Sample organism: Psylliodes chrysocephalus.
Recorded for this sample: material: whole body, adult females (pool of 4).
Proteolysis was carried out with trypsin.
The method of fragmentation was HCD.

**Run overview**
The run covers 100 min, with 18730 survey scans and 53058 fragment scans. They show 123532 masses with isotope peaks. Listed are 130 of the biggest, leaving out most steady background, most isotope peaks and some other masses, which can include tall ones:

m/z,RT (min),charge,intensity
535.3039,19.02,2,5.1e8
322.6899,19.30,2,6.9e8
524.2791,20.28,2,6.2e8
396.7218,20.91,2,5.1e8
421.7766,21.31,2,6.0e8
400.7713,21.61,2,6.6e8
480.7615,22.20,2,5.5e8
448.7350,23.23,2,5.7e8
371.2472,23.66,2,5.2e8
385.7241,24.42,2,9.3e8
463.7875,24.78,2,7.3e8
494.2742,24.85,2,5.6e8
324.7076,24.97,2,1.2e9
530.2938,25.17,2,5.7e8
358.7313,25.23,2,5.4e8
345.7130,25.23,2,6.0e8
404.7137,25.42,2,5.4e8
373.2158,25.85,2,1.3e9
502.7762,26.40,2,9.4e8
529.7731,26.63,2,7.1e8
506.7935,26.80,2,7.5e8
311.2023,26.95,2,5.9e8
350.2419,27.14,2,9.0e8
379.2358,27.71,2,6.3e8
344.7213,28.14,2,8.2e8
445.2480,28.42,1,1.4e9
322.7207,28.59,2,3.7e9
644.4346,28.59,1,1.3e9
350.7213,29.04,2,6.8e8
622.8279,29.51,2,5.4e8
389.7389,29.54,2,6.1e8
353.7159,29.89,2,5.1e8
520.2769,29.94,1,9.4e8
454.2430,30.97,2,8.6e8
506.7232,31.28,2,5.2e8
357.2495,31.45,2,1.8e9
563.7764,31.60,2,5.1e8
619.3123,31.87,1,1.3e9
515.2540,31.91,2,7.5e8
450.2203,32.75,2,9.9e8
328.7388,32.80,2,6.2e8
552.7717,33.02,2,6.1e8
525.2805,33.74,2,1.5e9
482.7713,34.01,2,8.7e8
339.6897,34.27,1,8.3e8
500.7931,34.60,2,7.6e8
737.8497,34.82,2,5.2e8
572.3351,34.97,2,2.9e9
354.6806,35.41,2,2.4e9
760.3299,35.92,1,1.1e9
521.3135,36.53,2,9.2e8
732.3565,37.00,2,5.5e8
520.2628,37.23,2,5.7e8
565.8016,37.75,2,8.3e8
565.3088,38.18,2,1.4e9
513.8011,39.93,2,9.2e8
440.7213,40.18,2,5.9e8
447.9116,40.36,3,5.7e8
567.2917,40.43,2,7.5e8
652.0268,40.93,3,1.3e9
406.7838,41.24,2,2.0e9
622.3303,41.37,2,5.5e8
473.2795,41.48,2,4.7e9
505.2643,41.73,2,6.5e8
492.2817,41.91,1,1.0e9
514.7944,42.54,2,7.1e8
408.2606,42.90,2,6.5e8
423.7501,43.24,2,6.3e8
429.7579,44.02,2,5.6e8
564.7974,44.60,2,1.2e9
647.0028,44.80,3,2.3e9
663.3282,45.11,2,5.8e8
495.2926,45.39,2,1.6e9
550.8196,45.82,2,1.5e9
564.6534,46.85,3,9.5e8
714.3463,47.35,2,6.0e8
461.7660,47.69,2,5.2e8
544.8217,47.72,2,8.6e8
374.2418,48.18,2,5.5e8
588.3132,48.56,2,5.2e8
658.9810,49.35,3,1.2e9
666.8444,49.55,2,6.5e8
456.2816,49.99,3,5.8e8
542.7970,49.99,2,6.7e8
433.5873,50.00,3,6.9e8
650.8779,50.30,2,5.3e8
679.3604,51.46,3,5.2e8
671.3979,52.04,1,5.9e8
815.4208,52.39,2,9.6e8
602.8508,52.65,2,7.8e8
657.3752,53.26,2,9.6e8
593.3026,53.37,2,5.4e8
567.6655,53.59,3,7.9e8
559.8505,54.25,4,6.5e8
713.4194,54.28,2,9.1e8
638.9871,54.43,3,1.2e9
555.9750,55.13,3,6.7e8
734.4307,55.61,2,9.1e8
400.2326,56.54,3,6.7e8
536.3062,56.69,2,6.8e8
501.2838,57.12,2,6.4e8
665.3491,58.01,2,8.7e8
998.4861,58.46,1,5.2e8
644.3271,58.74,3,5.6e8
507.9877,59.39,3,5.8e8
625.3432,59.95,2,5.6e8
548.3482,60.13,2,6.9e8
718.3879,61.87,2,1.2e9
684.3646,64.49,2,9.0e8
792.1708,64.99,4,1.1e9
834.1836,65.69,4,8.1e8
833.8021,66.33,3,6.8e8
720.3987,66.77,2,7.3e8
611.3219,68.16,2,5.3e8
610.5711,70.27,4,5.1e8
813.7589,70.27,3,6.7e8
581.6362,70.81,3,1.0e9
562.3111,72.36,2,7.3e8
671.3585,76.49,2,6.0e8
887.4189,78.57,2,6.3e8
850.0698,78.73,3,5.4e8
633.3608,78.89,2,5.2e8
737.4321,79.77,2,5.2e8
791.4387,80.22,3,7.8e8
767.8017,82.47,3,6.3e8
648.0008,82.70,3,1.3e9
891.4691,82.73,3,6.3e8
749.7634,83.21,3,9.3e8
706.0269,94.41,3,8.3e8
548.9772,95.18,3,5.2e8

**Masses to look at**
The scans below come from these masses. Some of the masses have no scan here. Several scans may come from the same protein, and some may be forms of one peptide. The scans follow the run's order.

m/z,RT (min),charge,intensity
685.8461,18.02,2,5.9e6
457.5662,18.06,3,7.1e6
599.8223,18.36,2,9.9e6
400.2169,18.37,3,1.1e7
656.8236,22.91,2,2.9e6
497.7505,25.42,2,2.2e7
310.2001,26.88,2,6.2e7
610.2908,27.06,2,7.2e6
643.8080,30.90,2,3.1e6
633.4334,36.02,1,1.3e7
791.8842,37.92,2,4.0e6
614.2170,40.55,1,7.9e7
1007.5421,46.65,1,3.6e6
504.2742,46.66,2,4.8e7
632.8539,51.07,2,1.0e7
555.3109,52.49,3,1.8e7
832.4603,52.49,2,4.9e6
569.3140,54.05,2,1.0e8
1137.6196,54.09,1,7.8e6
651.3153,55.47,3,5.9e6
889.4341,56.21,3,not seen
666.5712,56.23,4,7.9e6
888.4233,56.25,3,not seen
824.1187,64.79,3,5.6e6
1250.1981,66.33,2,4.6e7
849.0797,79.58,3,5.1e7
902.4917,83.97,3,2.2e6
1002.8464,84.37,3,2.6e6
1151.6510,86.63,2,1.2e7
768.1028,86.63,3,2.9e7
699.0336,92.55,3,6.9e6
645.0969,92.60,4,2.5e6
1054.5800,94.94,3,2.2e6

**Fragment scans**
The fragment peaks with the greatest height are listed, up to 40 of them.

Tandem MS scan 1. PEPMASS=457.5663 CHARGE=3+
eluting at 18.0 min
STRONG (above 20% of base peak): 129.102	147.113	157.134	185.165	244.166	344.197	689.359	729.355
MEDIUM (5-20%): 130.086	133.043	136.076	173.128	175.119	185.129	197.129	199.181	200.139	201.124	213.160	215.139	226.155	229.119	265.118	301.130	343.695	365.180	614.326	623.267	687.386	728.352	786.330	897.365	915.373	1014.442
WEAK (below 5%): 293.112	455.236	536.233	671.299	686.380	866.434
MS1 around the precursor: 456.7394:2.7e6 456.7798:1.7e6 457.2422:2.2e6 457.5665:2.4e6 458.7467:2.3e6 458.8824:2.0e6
Likeliest peptide: IVEYSYEKDPK, 90%
Matched peaks: 129.102 [y1-H2O]; 130.086 [y1-NH3]; 136.076 [Imm-Y]; 147.113 [y1]; 185.165 [a2]; 213.160 [b2]; 226.155 [y2-H2O]; 244.166 [y2]; 536.233 [internal YEKD]; 866.434 [y7]

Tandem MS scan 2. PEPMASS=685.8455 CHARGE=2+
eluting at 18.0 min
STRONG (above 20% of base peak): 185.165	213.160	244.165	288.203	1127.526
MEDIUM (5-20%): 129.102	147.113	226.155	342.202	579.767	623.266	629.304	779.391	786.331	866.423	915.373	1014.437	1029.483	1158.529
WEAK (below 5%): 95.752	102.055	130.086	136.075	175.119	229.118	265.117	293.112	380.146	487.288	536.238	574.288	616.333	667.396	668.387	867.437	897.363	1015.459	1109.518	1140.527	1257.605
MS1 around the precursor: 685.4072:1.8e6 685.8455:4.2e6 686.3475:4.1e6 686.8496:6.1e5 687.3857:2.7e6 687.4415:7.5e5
Same neutral mass as scan 1, at another charge and at about the same time. The peaks in common include scan 1's b2, y1, y2 and y7.
Likeliest peptide: IVEYSYEKDPK, 99%
Matched peaks: 102.055 [Imm-E]; 129.102 [y1-H2O]; 130.086 [y1-NH3]; 136.075 [Imm-Y]; 147.113 [y1]; 185.165 [a2]; 213.160 [b2]; 226.155 [y2-H2O]; 229.118 [internal VE]; 244.165 [y2]; 265.117 [internal EY-CO]; 293.112 [internal EY]; 342.202 [b3]; 380.146 [internal EYS]; 487.288 [y4]; 536.238 [internal YEKD]; 574.288 [b5-H2O]; 579.767 [y9 2+]; 616.333 [y5]; 629.304 [y10 2+]; 779.391 [y6]; 866.423 [y7]; 1029.483 [y8]; 1109.518 [b9-H2O]; 1127.526 [b9]; 1140.527 [y9-H2O]; 1158.529 [y9]; 1257.605 [y10]

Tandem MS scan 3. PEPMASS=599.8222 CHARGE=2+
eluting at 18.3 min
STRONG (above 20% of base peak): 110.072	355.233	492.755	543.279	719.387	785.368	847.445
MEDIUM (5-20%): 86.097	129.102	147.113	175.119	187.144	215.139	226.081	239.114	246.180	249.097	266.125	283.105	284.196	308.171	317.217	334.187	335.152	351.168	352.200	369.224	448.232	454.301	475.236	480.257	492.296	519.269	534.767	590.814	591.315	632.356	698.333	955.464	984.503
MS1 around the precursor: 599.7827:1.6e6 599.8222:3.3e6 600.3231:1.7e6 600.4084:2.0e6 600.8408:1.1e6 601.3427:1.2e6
Likeliest peptide: ITHQSLAIC[Carbamidomethyl]R, 99%
Matched peaks: 86.097 [Imm-L/I]; 110.072 [Imm-H]; 175.119 [y1]; 187.144 [a2]; 215.139 [b2]; 239.114 [internal TH]; 266.125 [internal HQ]; 308.171 [y5-NH3 2+]; 334.187 [b3-H2O]; 335.152 [y2]; 352.200 [b3]; 448.232 [y3]; 480.257 [b4]; 492.755 [y8 2+]; 519.269 [y4]; 534.767 [y9-NH3 2+]; 543.279 [y9 2+]; 590.814 [precursor-H2O 2+]; 591.315 [precursor-NH3 2+]; 632.356 [y5]; 719.387 [y6]; 847.445 [y7]; 984.503 [y8]

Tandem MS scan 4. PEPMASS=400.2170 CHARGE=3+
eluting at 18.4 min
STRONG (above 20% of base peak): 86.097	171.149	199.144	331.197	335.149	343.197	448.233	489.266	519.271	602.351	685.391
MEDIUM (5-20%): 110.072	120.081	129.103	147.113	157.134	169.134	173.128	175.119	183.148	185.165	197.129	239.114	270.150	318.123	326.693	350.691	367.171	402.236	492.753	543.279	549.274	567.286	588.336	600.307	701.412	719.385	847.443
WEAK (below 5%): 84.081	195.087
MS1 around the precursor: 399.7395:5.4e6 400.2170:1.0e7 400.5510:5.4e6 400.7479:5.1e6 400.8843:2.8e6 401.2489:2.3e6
Same neutral mass as scan 3, at another charge and at about the same time. The peaks in common include that scan's y1, y2, y3, y4, y6, y7, y8 2+ and y9 2+.
Likeliest peptide: ITHQSLAIC[Carbamidomethyl]R, 99%
Matched peaks: 86.097 [Imm-L/I]; 110.072 [Imm-H]; 175.119 [y1]; 197.129 [b2-H2O]; 318.123 [y2-NH3]; 335.149 [y2]; 367.171 [internal THQ]; 448.233 [y3]; 492.753 [y8 2+]; 519.271 [y4]; 543.279 [y9 2+]; 549.274 [b5-H2O]; 567.286 [b5]; 719.385 [y6]; 847.443 [y7]

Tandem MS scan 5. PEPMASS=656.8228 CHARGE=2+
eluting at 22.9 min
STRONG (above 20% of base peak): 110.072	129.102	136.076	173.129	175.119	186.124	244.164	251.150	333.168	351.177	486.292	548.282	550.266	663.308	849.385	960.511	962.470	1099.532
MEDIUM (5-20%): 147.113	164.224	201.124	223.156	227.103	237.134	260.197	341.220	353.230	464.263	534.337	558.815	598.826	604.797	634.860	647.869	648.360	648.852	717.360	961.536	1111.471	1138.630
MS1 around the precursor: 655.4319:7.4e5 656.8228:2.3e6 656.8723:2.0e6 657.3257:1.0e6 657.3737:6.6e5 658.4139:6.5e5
Likeliest peptide: NVHIWDANSTR, 98%
Matched peaks: 110.072 [Imm-H]; 175.119 [y1]; 186.124 [a2]; 223.156 [internal HI-CO]; 237.134 [internal VH]; 251.150 [internal HI]; 333.168 [b3-H2O]; 351.177 [b3]; 464.263 [b4]; 548.282 [y5]; 550.266 [y9 2+]; 663.308 [y6]; 849.385 [y7]; 962.470 [y8]; 1099.532 [y9]

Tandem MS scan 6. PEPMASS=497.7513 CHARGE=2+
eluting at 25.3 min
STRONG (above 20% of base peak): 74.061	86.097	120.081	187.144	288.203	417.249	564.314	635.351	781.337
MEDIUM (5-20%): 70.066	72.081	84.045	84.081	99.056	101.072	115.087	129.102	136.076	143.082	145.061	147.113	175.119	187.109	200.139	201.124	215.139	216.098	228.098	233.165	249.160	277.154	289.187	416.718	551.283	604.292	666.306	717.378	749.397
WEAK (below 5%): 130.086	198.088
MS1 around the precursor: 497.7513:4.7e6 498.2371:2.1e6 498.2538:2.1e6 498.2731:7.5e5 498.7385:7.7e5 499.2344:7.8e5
Likeliest peptide: GSTNAFELR, 99%
Matched peaks: 74.061 [Imm-T]; 84.045 [Imm-E-H2O]; 86.097 [Imm-L/I]; 120.081 [Imm-F]; 145.061 [b2]; 175.119 [y1]; 228.098 [b3-H2O]; 288.203 [y2]; 416.718 [y7-H2O 2+]; 417.249 [y3]; 564.314 [y4]; 635.351 [y5]; 749.397 [y6]

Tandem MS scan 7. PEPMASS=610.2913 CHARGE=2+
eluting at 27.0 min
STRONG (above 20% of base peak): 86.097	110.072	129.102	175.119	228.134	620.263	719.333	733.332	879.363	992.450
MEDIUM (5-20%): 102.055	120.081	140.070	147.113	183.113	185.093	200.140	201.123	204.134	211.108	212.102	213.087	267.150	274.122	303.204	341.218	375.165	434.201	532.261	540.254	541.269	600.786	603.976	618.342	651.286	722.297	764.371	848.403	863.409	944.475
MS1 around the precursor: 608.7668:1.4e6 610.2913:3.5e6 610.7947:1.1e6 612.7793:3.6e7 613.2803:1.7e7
Likeliest peptide: DIQTQIDAC[Carbamidomethyl]R, 30% / TEPQTC[Carbamidomethyl]GGTLR, 5%
The evidence is split between these peptides.
Matched peaks (first sequence): 86.097 [Imm-L/I]; 175.119 [y1]; 201.123 [a2]; 211.108 [b2-H2O]; 863.409 [y7]

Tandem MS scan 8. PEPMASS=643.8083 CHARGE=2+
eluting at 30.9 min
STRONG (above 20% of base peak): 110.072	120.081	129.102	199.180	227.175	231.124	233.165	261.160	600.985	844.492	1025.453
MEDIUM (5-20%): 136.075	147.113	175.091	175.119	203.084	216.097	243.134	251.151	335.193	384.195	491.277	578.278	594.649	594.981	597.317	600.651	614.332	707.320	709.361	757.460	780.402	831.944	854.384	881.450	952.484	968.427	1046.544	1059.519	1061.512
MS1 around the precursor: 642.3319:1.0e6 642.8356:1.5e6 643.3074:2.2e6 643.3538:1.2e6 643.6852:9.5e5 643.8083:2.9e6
Likeliest peptide: FLGNFENESTK selected as M+1, 99%
Matched peaks: 120.081 [Imm-F]; 129.102 [y1-H2O]; 147.113 [y1]; 233.165 [a2]; 261.160 [b2]; 335.193 [y3]; 578.278 [y5]; 707.320 [y6]; 854.384 [y7]; 968.427 [y8]; 1025.453 [y9]

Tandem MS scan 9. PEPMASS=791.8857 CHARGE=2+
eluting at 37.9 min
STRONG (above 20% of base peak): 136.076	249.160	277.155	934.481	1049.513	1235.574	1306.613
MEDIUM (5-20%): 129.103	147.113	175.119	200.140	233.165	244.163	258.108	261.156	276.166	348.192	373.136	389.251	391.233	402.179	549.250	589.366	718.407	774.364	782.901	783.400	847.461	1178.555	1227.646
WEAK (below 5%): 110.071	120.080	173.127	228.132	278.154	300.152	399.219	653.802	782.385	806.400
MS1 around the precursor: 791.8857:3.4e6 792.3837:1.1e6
Likeliest peptide: YIAGEDSEESILTR, 99%
Matched peaks: 136.076 [Imm-Y]; 175.119 [y1]; 249.160 [a2]; 258.108 [internal AGE]; 276.166 [y2]; 277.155 [b2]; 348.192 [b3]; 373.136 [internal AGED]; 389.251 [y3]; 589.366 [y5]; 653.802 [y12 2+]; 718.407 [y6]; 847.461 [y7]; 934.481 [y8]; 1049.513 [y9]; 1178.555 [y10]; 1235.574 [y11]; 1306.613 [y12]

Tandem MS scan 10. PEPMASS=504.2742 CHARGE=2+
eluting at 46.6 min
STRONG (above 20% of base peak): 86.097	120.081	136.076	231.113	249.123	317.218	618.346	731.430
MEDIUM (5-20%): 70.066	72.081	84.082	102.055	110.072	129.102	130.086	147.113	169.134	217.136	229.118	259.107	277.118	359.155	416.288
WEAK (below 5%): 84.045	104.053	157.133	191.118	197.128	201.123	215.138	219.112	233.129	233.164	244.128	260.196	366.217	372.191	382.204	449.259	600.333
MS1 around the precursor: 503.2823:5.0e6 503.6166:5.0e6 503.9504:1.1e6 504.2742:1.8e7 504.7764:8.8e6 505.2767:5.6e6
Likeliest peptide: EFLDSVGLK, 99%
Matched peaks: 72.081 [Imm-V]; 84.045 [Imm-E-H2O]; 84.082 [Imm-K-NH3]; 86.097 [Imm-L/I]; 102.055 [a1]; 120.081 [Imm-F]; 129.102 [y1-H2O]; 130.086 [y1-NH3]; 147.113 [y1]; 201.123 [internal LD-CO]; 229.118 [internal LD]; 244.128 [internal SVG]; 249.123 [a2]; 259.107 [b2-H2O]; 260.196 [y2]; 277.118 [b2]; 317.218 [y3]; 359.155 [internal DSVG]; 366.217 [y7 2+]; 372.191 [b3-H2O]; 416.288 [y4]; 600.333 [y6-H2O]; 618.346 [y6]; 731.430 [y7]

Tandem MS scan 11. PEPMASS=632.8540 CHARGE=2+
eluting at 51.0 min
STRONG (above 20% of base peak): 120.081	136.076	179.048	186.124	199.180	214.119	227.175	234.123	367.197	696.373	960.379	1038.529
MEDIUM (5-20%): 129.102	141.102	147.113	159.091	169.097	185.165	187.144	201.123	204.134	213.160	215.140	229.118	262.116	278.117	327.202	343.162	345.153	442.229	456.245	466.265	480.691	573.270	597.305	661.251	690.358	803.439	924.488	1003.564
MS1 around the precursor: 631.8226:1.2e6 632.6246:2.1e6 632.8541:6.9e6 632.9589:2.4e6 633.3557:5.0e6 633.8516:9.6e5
Likeliest peptide: IINDIVMVYGK, 99%
Matched peaks: 129.102 [y1-H2O]; 136.076 [Imm-Y]; 147.113 [y1]; 185.165 [internal IV-CO]; 186.124 [y2-H2O]; 199.180 [a2]; 201.123 [internal DI-CO]; 204.134 [y2]; 213.160 [internal IV]; 227.175 [b2]; 229.118 [internal DI]; 343.162 [internal IND]; 367.197 [y3]; 442.229 [internal NDIV]; 456.245 [b4]; 466.265 [y4]; 597.305 [y5]; 696.373 [y6]; 924.488 [y8]; 1038.529 [y9]

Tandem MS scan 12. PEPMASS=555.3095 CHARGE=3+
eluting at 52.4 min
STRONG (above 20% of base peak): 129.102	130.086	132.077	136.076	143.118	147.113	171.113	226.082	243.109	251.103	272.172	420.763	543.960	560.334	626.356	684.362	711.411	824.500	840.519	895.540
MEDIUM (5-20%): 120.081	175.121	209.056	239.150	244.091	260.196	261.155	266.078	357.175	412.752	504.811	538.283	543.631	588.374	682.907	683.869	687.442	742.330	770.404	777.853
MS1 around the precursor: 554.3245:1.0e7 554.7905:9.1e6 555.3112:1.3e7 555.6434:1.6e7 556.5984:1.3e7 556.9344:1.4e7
Likeliest peptide: NQGIDQLAHVINTIK, 99%
Matched peaks: 129.102 [y1-H2O]; 130.086 [y1-NH3]; 147.113 [y1]; 226.082 [b2-NH3]; 243.109 [b2]; 260.196 [y2]; 357.175 [internal IDQ]; 412.752 [y7 2+]; 504.811 [y9 2+]; 560.334 [y10-NH3 2+]; 588.374 [y5]; 626.356 [y11 2+]; 682.907 [y12 2+]; 687.442 [y6]; 711.411 [y13 2+]; 824.500 [y7]; 895.540 [y8]

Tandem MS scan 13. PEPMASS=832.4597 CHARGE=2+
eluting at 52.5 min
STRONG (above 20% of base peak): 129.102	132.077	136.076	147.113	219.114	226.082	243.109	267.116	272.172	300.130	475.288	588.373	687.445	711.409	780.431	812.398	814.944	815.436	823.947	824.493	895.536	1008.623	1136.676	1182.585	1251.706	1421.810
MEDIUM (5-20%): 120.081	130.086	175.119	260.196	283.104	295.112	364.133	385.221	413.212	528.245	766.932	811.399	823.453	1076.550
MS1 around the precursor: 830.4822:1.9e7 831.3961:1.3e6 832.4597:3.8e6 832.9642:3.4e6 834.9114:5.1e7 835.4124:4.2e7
Same neutral mass as scan 12, in a different charge state and at about the same time. Recurring here: that scan's b2, y1, y2, y5, y6, y7, y8 and y13 2+.
Likeliest peptide: NQGIDQLAHVINTIK, 99%
Matched peaks: 129.102 [y1-H2O]; 130.086 [y1-NH3]; 147.113 [y1]; 226.082 [b2-NH3]; 243.109 [b2]; 260.196 [y2]; 283.104 [b3-NH3]; 300.130 [b3]; 385.221 [a4]; 413.212 [b4]; 475.288 [y4]; 528.245 [b5]; 588.373 [y5]; 687.445 [y6]; 711.409 [y13 2+]; 766.932 [y14-NH3 2+]; 823.453 [precursor-H2O 2+]; 823.947 [precursor-NH3 2+]; 824.493 [y7]; 895.536 [y8]; 1008.623 [y9]; 1076.550 [b10]; 1136.676 [y10]; 1251.706 [y11]; 1421.810 [y13]

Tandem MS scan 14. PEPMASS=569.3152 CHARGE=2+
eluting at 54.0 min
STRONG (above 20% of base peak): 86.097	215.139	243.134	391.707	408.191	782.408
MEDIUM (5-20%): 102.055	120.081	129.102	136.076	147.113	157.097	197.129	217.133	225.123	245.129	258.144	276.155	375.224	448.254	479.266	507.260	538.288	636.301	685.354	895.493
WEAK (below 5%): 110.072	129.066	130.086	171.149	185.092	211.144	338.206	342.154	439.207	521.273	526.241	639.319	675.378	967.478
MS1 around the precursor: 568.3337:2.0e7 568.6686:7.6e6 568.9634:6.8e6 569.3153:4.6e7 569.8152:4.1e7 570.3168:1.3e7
Likeliest peptide: EILPFYVEK, 99%
Matched peaks: 86.097 [Imm-L/I]; 102.055 [a1]; 120.081 [Imm-F]; 129.102 [y1-H2O]; 130.086 [y1-NH3]; 136.076 [Imm-Y]; 147.113 [y1]; 211.144 [internal LP]; 215.139 [a2]; 217.133 [internal PF-CO]; 225.123 [b2-H2O]; 243.134 [b2]; 245.129 [internal PF]; 258.144 [y2-H2O]; 276.155 [y2]; 338.206 [b3-H2O]; 375.224 [y3]; 391.707 [y6 2+]; 408.191 [internal PFY]; 448.254 [y7 2+]; 507.260 [internal PFYV]; 521.273 [internal LPFY]; 538.288 [y4]; 636.301 [internal PFYVE]; 685.354 [y5]; 782.408 [y6]; 895.493 [y7]

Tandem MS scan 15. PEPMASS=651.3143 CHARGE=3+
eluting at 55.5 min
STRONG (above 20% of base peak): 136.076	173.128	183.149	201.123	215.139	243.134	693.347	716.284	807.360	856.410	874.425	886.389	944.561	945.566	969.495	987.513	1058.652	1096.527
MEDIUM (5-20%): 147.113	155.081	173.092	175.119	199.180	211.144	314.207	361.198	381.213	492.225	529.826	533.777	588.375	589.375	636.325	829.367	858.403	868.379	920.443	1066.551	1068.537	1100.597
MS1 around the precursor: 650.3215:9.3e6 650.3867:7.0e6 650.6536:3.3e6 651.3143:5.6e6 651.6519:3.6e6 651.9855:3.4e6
Likeliest peptide: EREEGDLGPIYGFQWR, 99%
Matched peaks: 136.076 [Imm-Y]; 155.081 [internal GP]; 175.119 [y1]; 183.149 [internal PI-CO]; 211.144 [internal PI]; 361.198 [y2]; 492.225 [b9 2+]; 533.777 [y8 2+]; 636.325 [y4]; 693.347 [y5]; 716.284 [b6]; 829.367 [b7]; 856.410 [y6]; 868.379 [b8-H2O]; 886.389 [b8]; 969.495 [y7]; 1066.551 [y8]; 1068.537 [a10]; 1096.527 [b10]
Apparently also in the isolation window: SLLLDNLEVER/2 at m/z 650.86, with 201.123 [b2]; 314.207 [b3]; 874.425 [y7]; 987.513 [y8]; 1100.597 [y9]

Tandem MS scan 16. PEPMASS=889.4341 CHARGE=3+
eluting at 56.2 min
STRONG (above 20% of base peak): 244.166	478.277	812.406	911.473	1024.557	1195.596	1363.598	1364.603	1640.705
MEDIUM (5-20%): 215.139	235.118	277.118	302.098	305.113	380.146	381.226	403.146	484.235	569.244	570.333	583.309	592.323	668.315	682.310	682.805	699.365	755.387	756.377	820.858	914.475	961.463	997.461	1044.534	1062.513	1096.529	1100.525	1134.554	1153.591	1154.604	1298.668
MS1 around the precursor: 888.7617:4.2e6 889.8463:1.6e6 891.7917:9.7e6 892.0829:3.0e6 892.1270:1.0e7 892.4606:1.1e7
Likeliest peptide: KVDNIEDFTADDFELVGYNPHPK selected as M+3, 90%
Matched peaks: 235.118 [internal PH]; 244.166 [y2]; 277.118 [internal FE]; 302.098 [internal ADD]; 381.226 [y3]; 403.146 [internal TADD]; 478.277 [y4]; 570.333 [b5]; 592.323 [y5]; 682.310 [b12 2+]; 699.365 [b6]; 755.387 [y6]; 812.406 [y7]; 911.473 [y8]; 961.463 [b8]; 1024.557 [y9]; 1062.513 [b9]; 1153.591 [y10]; 1154.604 [y10 iso1]; 1363.598 [b12]; 1364.603 [b12 iso1]

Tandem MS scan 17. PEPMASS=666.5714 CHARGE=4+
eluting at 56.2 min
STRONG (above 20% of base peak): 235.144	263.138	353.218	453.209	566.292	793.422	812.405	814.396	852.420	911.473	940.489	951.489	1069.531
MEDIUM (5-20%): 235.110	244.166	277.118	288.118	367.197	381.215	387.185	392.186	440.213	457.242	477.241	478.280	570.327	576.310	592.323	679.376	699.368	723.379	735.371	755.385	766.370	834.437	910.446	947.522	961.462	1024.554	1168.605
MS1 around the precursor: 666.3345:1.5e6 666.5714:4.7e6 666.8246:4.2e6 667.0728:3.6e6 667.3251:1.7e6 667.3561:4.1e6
Likeliest peptide: KVDNIEDFTADDFELVGYNPHPK, 99%
Matched peaks: 244.166 [y2]; 440.213 [b4-NH3]; 457.242 [b4]; 478.280 [y4]; 570.327 [b5]; 592.323 [y5]; 699.368 [b6]; 755.385 [y6]; 812.405 [y7]; 814.396 [b7]; 911.473 [y8]; 961.462 [b8]; 1024.554 [y9]
Apparently also in the isolation window: GTEVIVAAVESMK/2 at m/z 667.36, with 288.118 [b3]; 387.185 [b4]; 735.371 [y7]; 834.437 [y8]; 947.522 [y9]

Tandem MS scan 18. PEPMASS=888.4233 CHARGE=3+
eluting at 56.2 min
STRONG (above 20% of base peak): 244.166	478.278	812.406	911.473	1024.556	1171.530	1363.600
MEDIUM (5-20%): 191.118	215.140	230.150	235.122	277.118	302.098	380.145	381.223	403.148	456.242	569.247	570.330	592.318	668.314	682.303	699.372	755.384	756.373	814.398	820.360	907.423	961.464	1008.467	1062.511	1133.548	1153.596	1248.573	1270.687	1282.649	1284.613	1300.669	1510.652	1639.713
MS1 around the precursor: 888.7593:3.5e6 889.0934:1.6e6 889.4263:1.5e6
Same neutral mass as scan 17, at another charge and at about the same time. Recurring here: scan 17's b8, y2, y4, y5, y6, y7, y8 and y9.
Likeliest peptide: KVDNIEDFTADDFELVGYNPHPK, 99%
Matched peaks: 191.118 [y3 2+]; 244.166 [y2]; 277.118 [internal FE]; 302.098 [internal ADD]; 381.223 [y3]; 403.148 [internal TADD]; 456.242 [y8 2+]; 478.278 [y4]; 570.330 [b5]; 592.318 [y5]; 682.303 [b12 2+]; 699.372 [b6]; 755.384 [y6]; 812.406 [y7]; 814.398 [b7]; 820.360 [b14 2+]; 911.473 [y8]; 961.464 [b8]; 1024.556 [y9]; 1062.511 [b9]; 1133.548 [b10]; 1153.596 [y10]; 1248.573 [b11]; 1282.649 [y11-H2O]; 1300.669 [y11]; 1363.600 [b12]; 1639.713 [b14]

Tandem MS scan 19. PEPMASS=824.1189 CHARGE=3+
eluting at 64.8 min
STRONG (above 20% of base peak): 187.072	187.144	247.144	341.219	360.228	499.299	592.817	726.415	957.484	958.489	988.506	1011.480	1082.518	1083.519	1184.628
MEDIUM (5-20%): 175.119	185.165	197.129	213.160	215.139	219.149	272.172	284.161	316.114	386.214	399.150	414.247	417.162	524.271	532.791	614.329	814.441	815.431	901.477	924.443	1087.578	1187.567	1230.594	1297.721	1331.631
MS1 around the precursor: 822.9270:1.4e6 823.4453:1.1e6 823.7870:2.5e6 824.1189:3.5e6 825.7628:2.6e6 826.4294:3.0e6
Likeliest peptide: no confident match

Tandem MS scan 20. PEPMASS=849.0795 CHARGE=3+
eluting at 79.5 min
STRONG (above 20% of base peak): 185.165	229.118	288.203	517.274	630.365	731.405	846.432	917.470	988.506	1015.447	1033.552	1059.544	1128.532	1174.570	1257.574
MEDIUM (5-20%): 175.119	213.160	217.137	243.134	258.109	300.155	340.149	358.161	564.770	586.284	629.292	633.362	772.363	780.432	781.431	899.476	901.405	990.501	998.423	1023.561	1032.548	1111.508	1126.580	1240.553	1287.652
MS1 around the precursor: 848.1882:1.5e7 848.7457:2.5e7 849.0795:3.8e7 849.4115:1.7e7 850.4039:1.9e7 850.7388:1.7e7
Likeliest peptide: LVGSNDWENLEIDAAADTINDLR selected as M+1, 90%
Matched peaks: 175.119 [y1]; 185.165 [a2]; 213.160 [b2]; 229.118 [internal ID]; 243.134 [internal LE]; 258.109 [internal DAA]; 288.203 [y2]; 300.155 [internal IDA]; 340.149 [internal EID-H2O]; 358.161 [internal EID]; 517.274 [y4]; 586.284 [b6]; 731.405 [y6]; 772.363 [b7]; 846.432 [y7]; 901.405 [b8]; 917.470 [y8]; 988.506 [y9]; 998.423 [b9-NH3]; 1015.447 [b9]; 1059.544 [y10]; 1111.508 [b10-NH3]; 1128.532 [b10]; 1174.570 [y11]; 1240.553 [b11-NH3]; 1257.574 [b11]; 1287.652 [y12]

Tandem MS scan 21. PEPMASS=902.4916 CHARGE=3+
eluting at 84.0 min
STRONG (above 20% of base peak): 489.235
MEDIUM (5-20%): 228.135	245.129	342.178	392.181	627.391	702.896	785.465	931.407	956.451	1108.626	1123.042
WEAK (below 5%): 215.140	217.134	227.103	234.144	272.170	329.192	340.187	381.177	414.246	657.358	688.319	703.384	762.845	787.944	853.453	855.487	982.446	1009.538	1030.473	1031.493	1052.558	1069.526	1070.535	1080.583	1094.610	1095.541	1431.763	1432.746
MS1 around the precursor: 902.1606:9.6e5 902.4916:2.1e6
Likeliest peptide: KNATLVLDSLTQFKPELFGLPPFE selected as M+1, 60%
Matched peaks: 215.140 [internal TL]; 217.134 [internal PF-CO]; 227.103 [internal PE]; 245.129 [internal PF]; 340.187 [internal PEL]; 342.178 [internal PPF]; 392.181 [y3]; 489.235 [y4]; 627.391 [b6]; 657.358 [internal PELFGL]; 855.487 [b8]; 1080.583 [y19-NH3 2+]; 1108.626 [b20 2+]; 1431.763 [b13]

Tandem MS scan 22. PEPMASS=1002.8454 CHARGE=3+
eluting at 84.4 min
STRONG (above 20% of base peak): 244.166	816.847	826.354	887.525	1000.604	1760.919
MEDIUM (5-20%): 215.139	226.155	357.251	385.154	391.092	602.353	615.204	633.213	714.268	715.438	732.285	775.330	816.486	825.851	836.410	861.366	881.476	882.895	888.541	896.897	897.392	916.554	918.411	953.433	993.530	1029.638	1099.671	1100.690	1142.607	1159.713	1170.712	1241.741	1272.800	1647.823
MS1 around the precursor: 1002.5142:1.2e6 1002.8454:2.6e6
Likeliest peptide: LPSGNPQHDQGTSDDTIAAVLATLNEVIK selected as M+2, 85%
Matched peaks: 602.353 [y5]; 715.438 [y6]; 775.330 [b15 2+]; 816.486 [y7]; 816.847 [b16-H2O 2+]; 825.851 [b16 2+]; 826.354 [b16 2+ iso1]; 887.525 [y8]; 953.433 [b19 2+]; 1000.604 [y9]; 1099.671 [y10]; 1170.712 [y11]; 1241.741 [y12]

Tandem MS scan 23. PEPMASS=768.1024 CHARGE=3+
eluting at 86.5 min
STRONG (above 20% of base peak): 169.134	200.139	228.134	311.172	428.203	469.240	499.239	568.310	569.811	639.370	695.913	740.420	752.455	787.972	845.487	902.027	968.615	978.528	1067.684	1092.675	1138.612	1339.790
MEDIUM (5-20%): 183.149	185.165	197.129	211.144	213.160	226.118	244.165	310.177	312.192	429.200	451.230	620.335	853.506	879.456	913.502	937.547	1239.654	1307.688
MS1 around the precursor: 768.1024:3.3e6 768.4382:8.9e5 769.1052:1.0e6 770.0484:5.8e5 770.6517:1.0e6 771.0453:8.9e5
Likeliest peptide: IVVEELGLPITPQEFLTIYK, 90%
Matched peaks: 185.165 [a2]; 213.160 [b2]; 310.177 [y2]; 312.192 [internal PIT]; 429.200 [internal EELG]; 569.811 [y9 2+]; 620.335 [y10 2+]; 740.420 [b7]; 853.506 [b8]; 913.502 [y7]; 1138.612 [y9]; 1239.654 [y10]

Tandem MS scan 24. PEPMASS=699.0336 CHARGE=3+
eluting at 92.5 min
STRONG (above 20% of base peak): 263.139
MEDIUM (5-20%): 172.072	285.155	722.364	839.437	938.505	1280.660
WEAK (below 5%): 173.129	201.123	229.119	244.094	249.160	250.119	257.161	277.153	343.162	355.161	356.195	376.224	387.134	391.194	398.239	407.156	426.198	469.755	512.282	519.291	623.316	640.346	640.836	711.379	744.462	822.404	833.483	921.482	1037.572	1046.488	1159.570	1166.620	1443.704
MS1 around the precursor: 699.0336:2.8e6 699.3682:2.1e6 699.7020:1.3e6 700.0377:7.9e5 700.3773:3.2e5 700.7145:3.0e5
Likeliest peptide: no peptide assigned

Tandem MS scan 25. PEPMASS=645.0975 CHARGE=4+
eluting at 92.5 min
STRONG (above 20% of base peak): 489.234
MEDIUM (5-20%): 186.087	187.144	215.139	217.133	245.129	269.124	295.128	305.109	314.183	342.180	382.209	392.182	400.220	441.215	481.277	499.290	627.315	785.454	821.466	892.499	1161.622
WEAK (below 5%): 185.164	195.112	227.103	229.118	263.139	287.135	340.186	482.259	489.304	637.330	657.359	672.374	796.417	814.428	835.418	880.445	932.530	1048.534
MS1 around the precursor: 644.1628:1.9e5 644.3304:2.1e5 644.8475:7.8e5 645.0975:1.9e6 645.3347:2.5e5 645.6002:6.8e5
Likeliest peptide: NATLVLDSLTQFKPELFGLPPFE selected as M+1, 90%
Matched peaks: 186.087 [b2]; 187.144 [internal TL-CO]; 195.112 [internal PP]; 215.139 [internal TL]; 217.133 [internal PF-CO]; 227.103 [internal PE]; 229.118 [internal LD]; 245.129 [internal PF]; 269.124 [b3-H2O]; 287.135 [b3]; 295.128 [y2]; 340.186 [internal PEL]; 342.180 [internal PPF]; 382.209 [b4-H2O]; 392.182 [y3]; 400.220 [b4]; 481.277 [b5-H2O]; 482.259 [b5-NH3]; 489.234 [y4]; 499.290 [b5]; 657.359 [internal PELFGL]; 796.417 [b8-H2O]; 814.428 [b8]; 1048.534 [y9]

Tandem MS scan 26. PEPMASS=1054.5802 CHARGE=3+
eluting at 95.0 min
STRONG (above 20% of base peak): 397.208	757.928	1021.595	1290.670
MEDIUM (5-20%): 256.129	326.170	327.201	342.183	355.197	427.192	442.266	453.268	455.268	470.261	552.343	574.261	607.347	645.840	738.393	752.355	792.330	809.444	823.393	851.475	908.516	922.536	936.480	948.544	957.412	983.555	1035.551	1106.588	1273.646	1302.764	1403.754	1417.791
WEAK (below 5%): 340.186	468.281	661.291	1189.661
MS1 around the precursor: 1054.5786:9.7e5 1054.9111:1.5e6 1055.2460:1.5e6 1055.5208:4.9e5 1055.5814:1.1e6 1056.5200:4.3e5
Likeliest peptide: unassigned

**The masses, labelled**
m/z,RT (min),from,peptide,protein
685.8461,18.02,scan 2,IVEYSYEKDPK,glutathione transferase (A0A9P0G8A0)
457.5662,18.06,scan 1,IVEYSYEKDPK,glutathione transferase (A0A9P0G8A0)
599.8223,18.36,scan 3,ITHQSLAIC[Carbamidomethyl]R,glutathione transferase (A0A9P0G8A0)
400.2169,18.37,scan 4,ITHQSLAIC[Carbamidomethyl]R,glutathione transferase (A0A9P0G8A0)
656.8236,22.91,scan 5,NVHIWDANSTR,Thymidylate synthase (A0A9P0GDT3)
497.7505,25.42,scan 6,GSTNAFELR,Thymidylate synthase (A0A9P0GDT3)
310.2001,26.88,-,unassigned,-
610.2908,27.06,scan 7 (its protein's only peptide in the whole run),DIQTQIDAC[Carbamidomethyl]R (only a guess),"MOG interacting and ectopic P-granules protein 1 (A0A9P0CJ76), if the peptide is right (rests on one peptide)"
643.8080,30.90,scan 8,FLGNFENESTK selected as M+1,EF-hand domain-containing protein (A0A9P0D7L9)
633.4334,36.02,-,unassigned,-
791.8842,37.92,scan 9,YIAGEDSEESILTR,EF-hand domain-containing protein (A0A9P0D7L9)
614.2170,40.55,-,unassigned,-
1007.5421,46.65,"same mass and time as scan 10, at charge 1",EFLDSVGLK,Thymidylate synthase (A0A9P0GDT3)
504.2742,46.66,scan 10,EFLDSVGLK,Thymidylate synthase (A0A9P0GDT3)
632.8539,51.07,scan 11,IINDIVMVYGK,pseudouridine 5'-phosphatase (A0A9P0D6K5)
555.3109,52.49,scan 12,NQGIDQLAHVINTIK,Thymidylate synthase (A0A9P0GDT3)
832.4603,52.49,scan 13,NQGIDQLAHVINTIK,Thymidylate synthase (A0A9P0GDT3)
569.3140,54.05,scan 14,EILPFYVEK,glutathione transferase (A0A9P0G8A0)
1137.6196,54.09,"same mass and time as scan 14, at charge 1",EILPFYVEK,glutathione transferase (A0A9P0G8A0)
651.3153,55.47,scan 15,EREEGDLGPIYGFQWR,Thymidylate synthase (A0A9P0GDT3)
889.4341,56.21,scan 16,KVDNIEDFTADDFELVGYNPHPK selected as M+3,Thymidylate synthase (A0A9P0GDT3)
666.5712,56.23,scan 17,KVDNIEDFTADDFELVGYNPHPK,Thymidylate synthase (A0A9P0GDT3)
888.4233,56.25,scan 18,KVDNIEDFTADDFELVGYNPHPK,Thymidylate synthase (A0A9P0GDT3)
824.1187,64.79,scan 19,unassigned,-
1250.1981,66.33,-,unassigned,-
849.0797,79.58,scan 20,LVGSNDWENLEIDAAADTINDLR selected as M+1,glutathione transferase (A0A9P0G3H6)
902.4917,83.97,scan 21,KNATLVLDSLTQFKPELFGLPPFE selected as M+1 (uncertain),"pseudouridine 5'-phosphatase (A0A9P0D6K5), if the peptide is right"
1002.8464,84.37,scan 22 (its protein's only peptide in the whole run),LPSGNPQHDQGTSDDTIAAVLATLNEVIK selected as M+2,Catenin delta-2 (A0A9P0CPS3) (rests on one peptide)
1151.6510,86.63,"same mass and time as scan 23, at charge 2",IVVEELGLPITPQEFLTIYK,pseudouridine 5'-phosphatase (A0A9P0D6K5)
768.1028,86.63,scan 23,IVVEELGLPITPQEFLTIYK,pseudouridine 5'-phosphatase (A0A9P0D6K5)
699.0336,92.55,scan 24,unassigned,-
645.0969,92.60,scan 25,NATLVLDSLTQFKPELFGLPPFE selected as M+1,pseudouridine 5'-phosphatase (A0A9P0D6K5)
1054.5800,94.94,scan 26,unassigned,-

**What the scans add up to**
- Scans 1, 2, 3, 4 and 14: 3 peptides of glutathione transferase (PSYICH_LOCUS1666, A0A9P0G8A0). These scans cover residues 15-24, 57-67 and 79-87 of its 205 residues.
- Scans 5, 6, 10, 12, 13, 15, 16, 17 and 18: 6 peptides of Thymidylate synthase (PSYICH_LOCUS6536, A0A9P0GDT3). These scans cover residues 166-174, 177-212, 227-241 and 356-378 of its 385 residues.
- Scans 8 and 9: 2 peptides of EF-hand domain-containing protein (PSYICH_LOCUS15239, A0A9P0D7L9). These scans cover residues 159-183 of its 219 residues.
- Scans 11, 23 and 25: 3 peptides of pseudouridine 5'-phosphatase (PSYICH_LOCUS13887, A0A9P0D6K5). These scans cover residues 27-37, 58-77 and 205-227 of its 227 residues. Scan 21 may belong here too.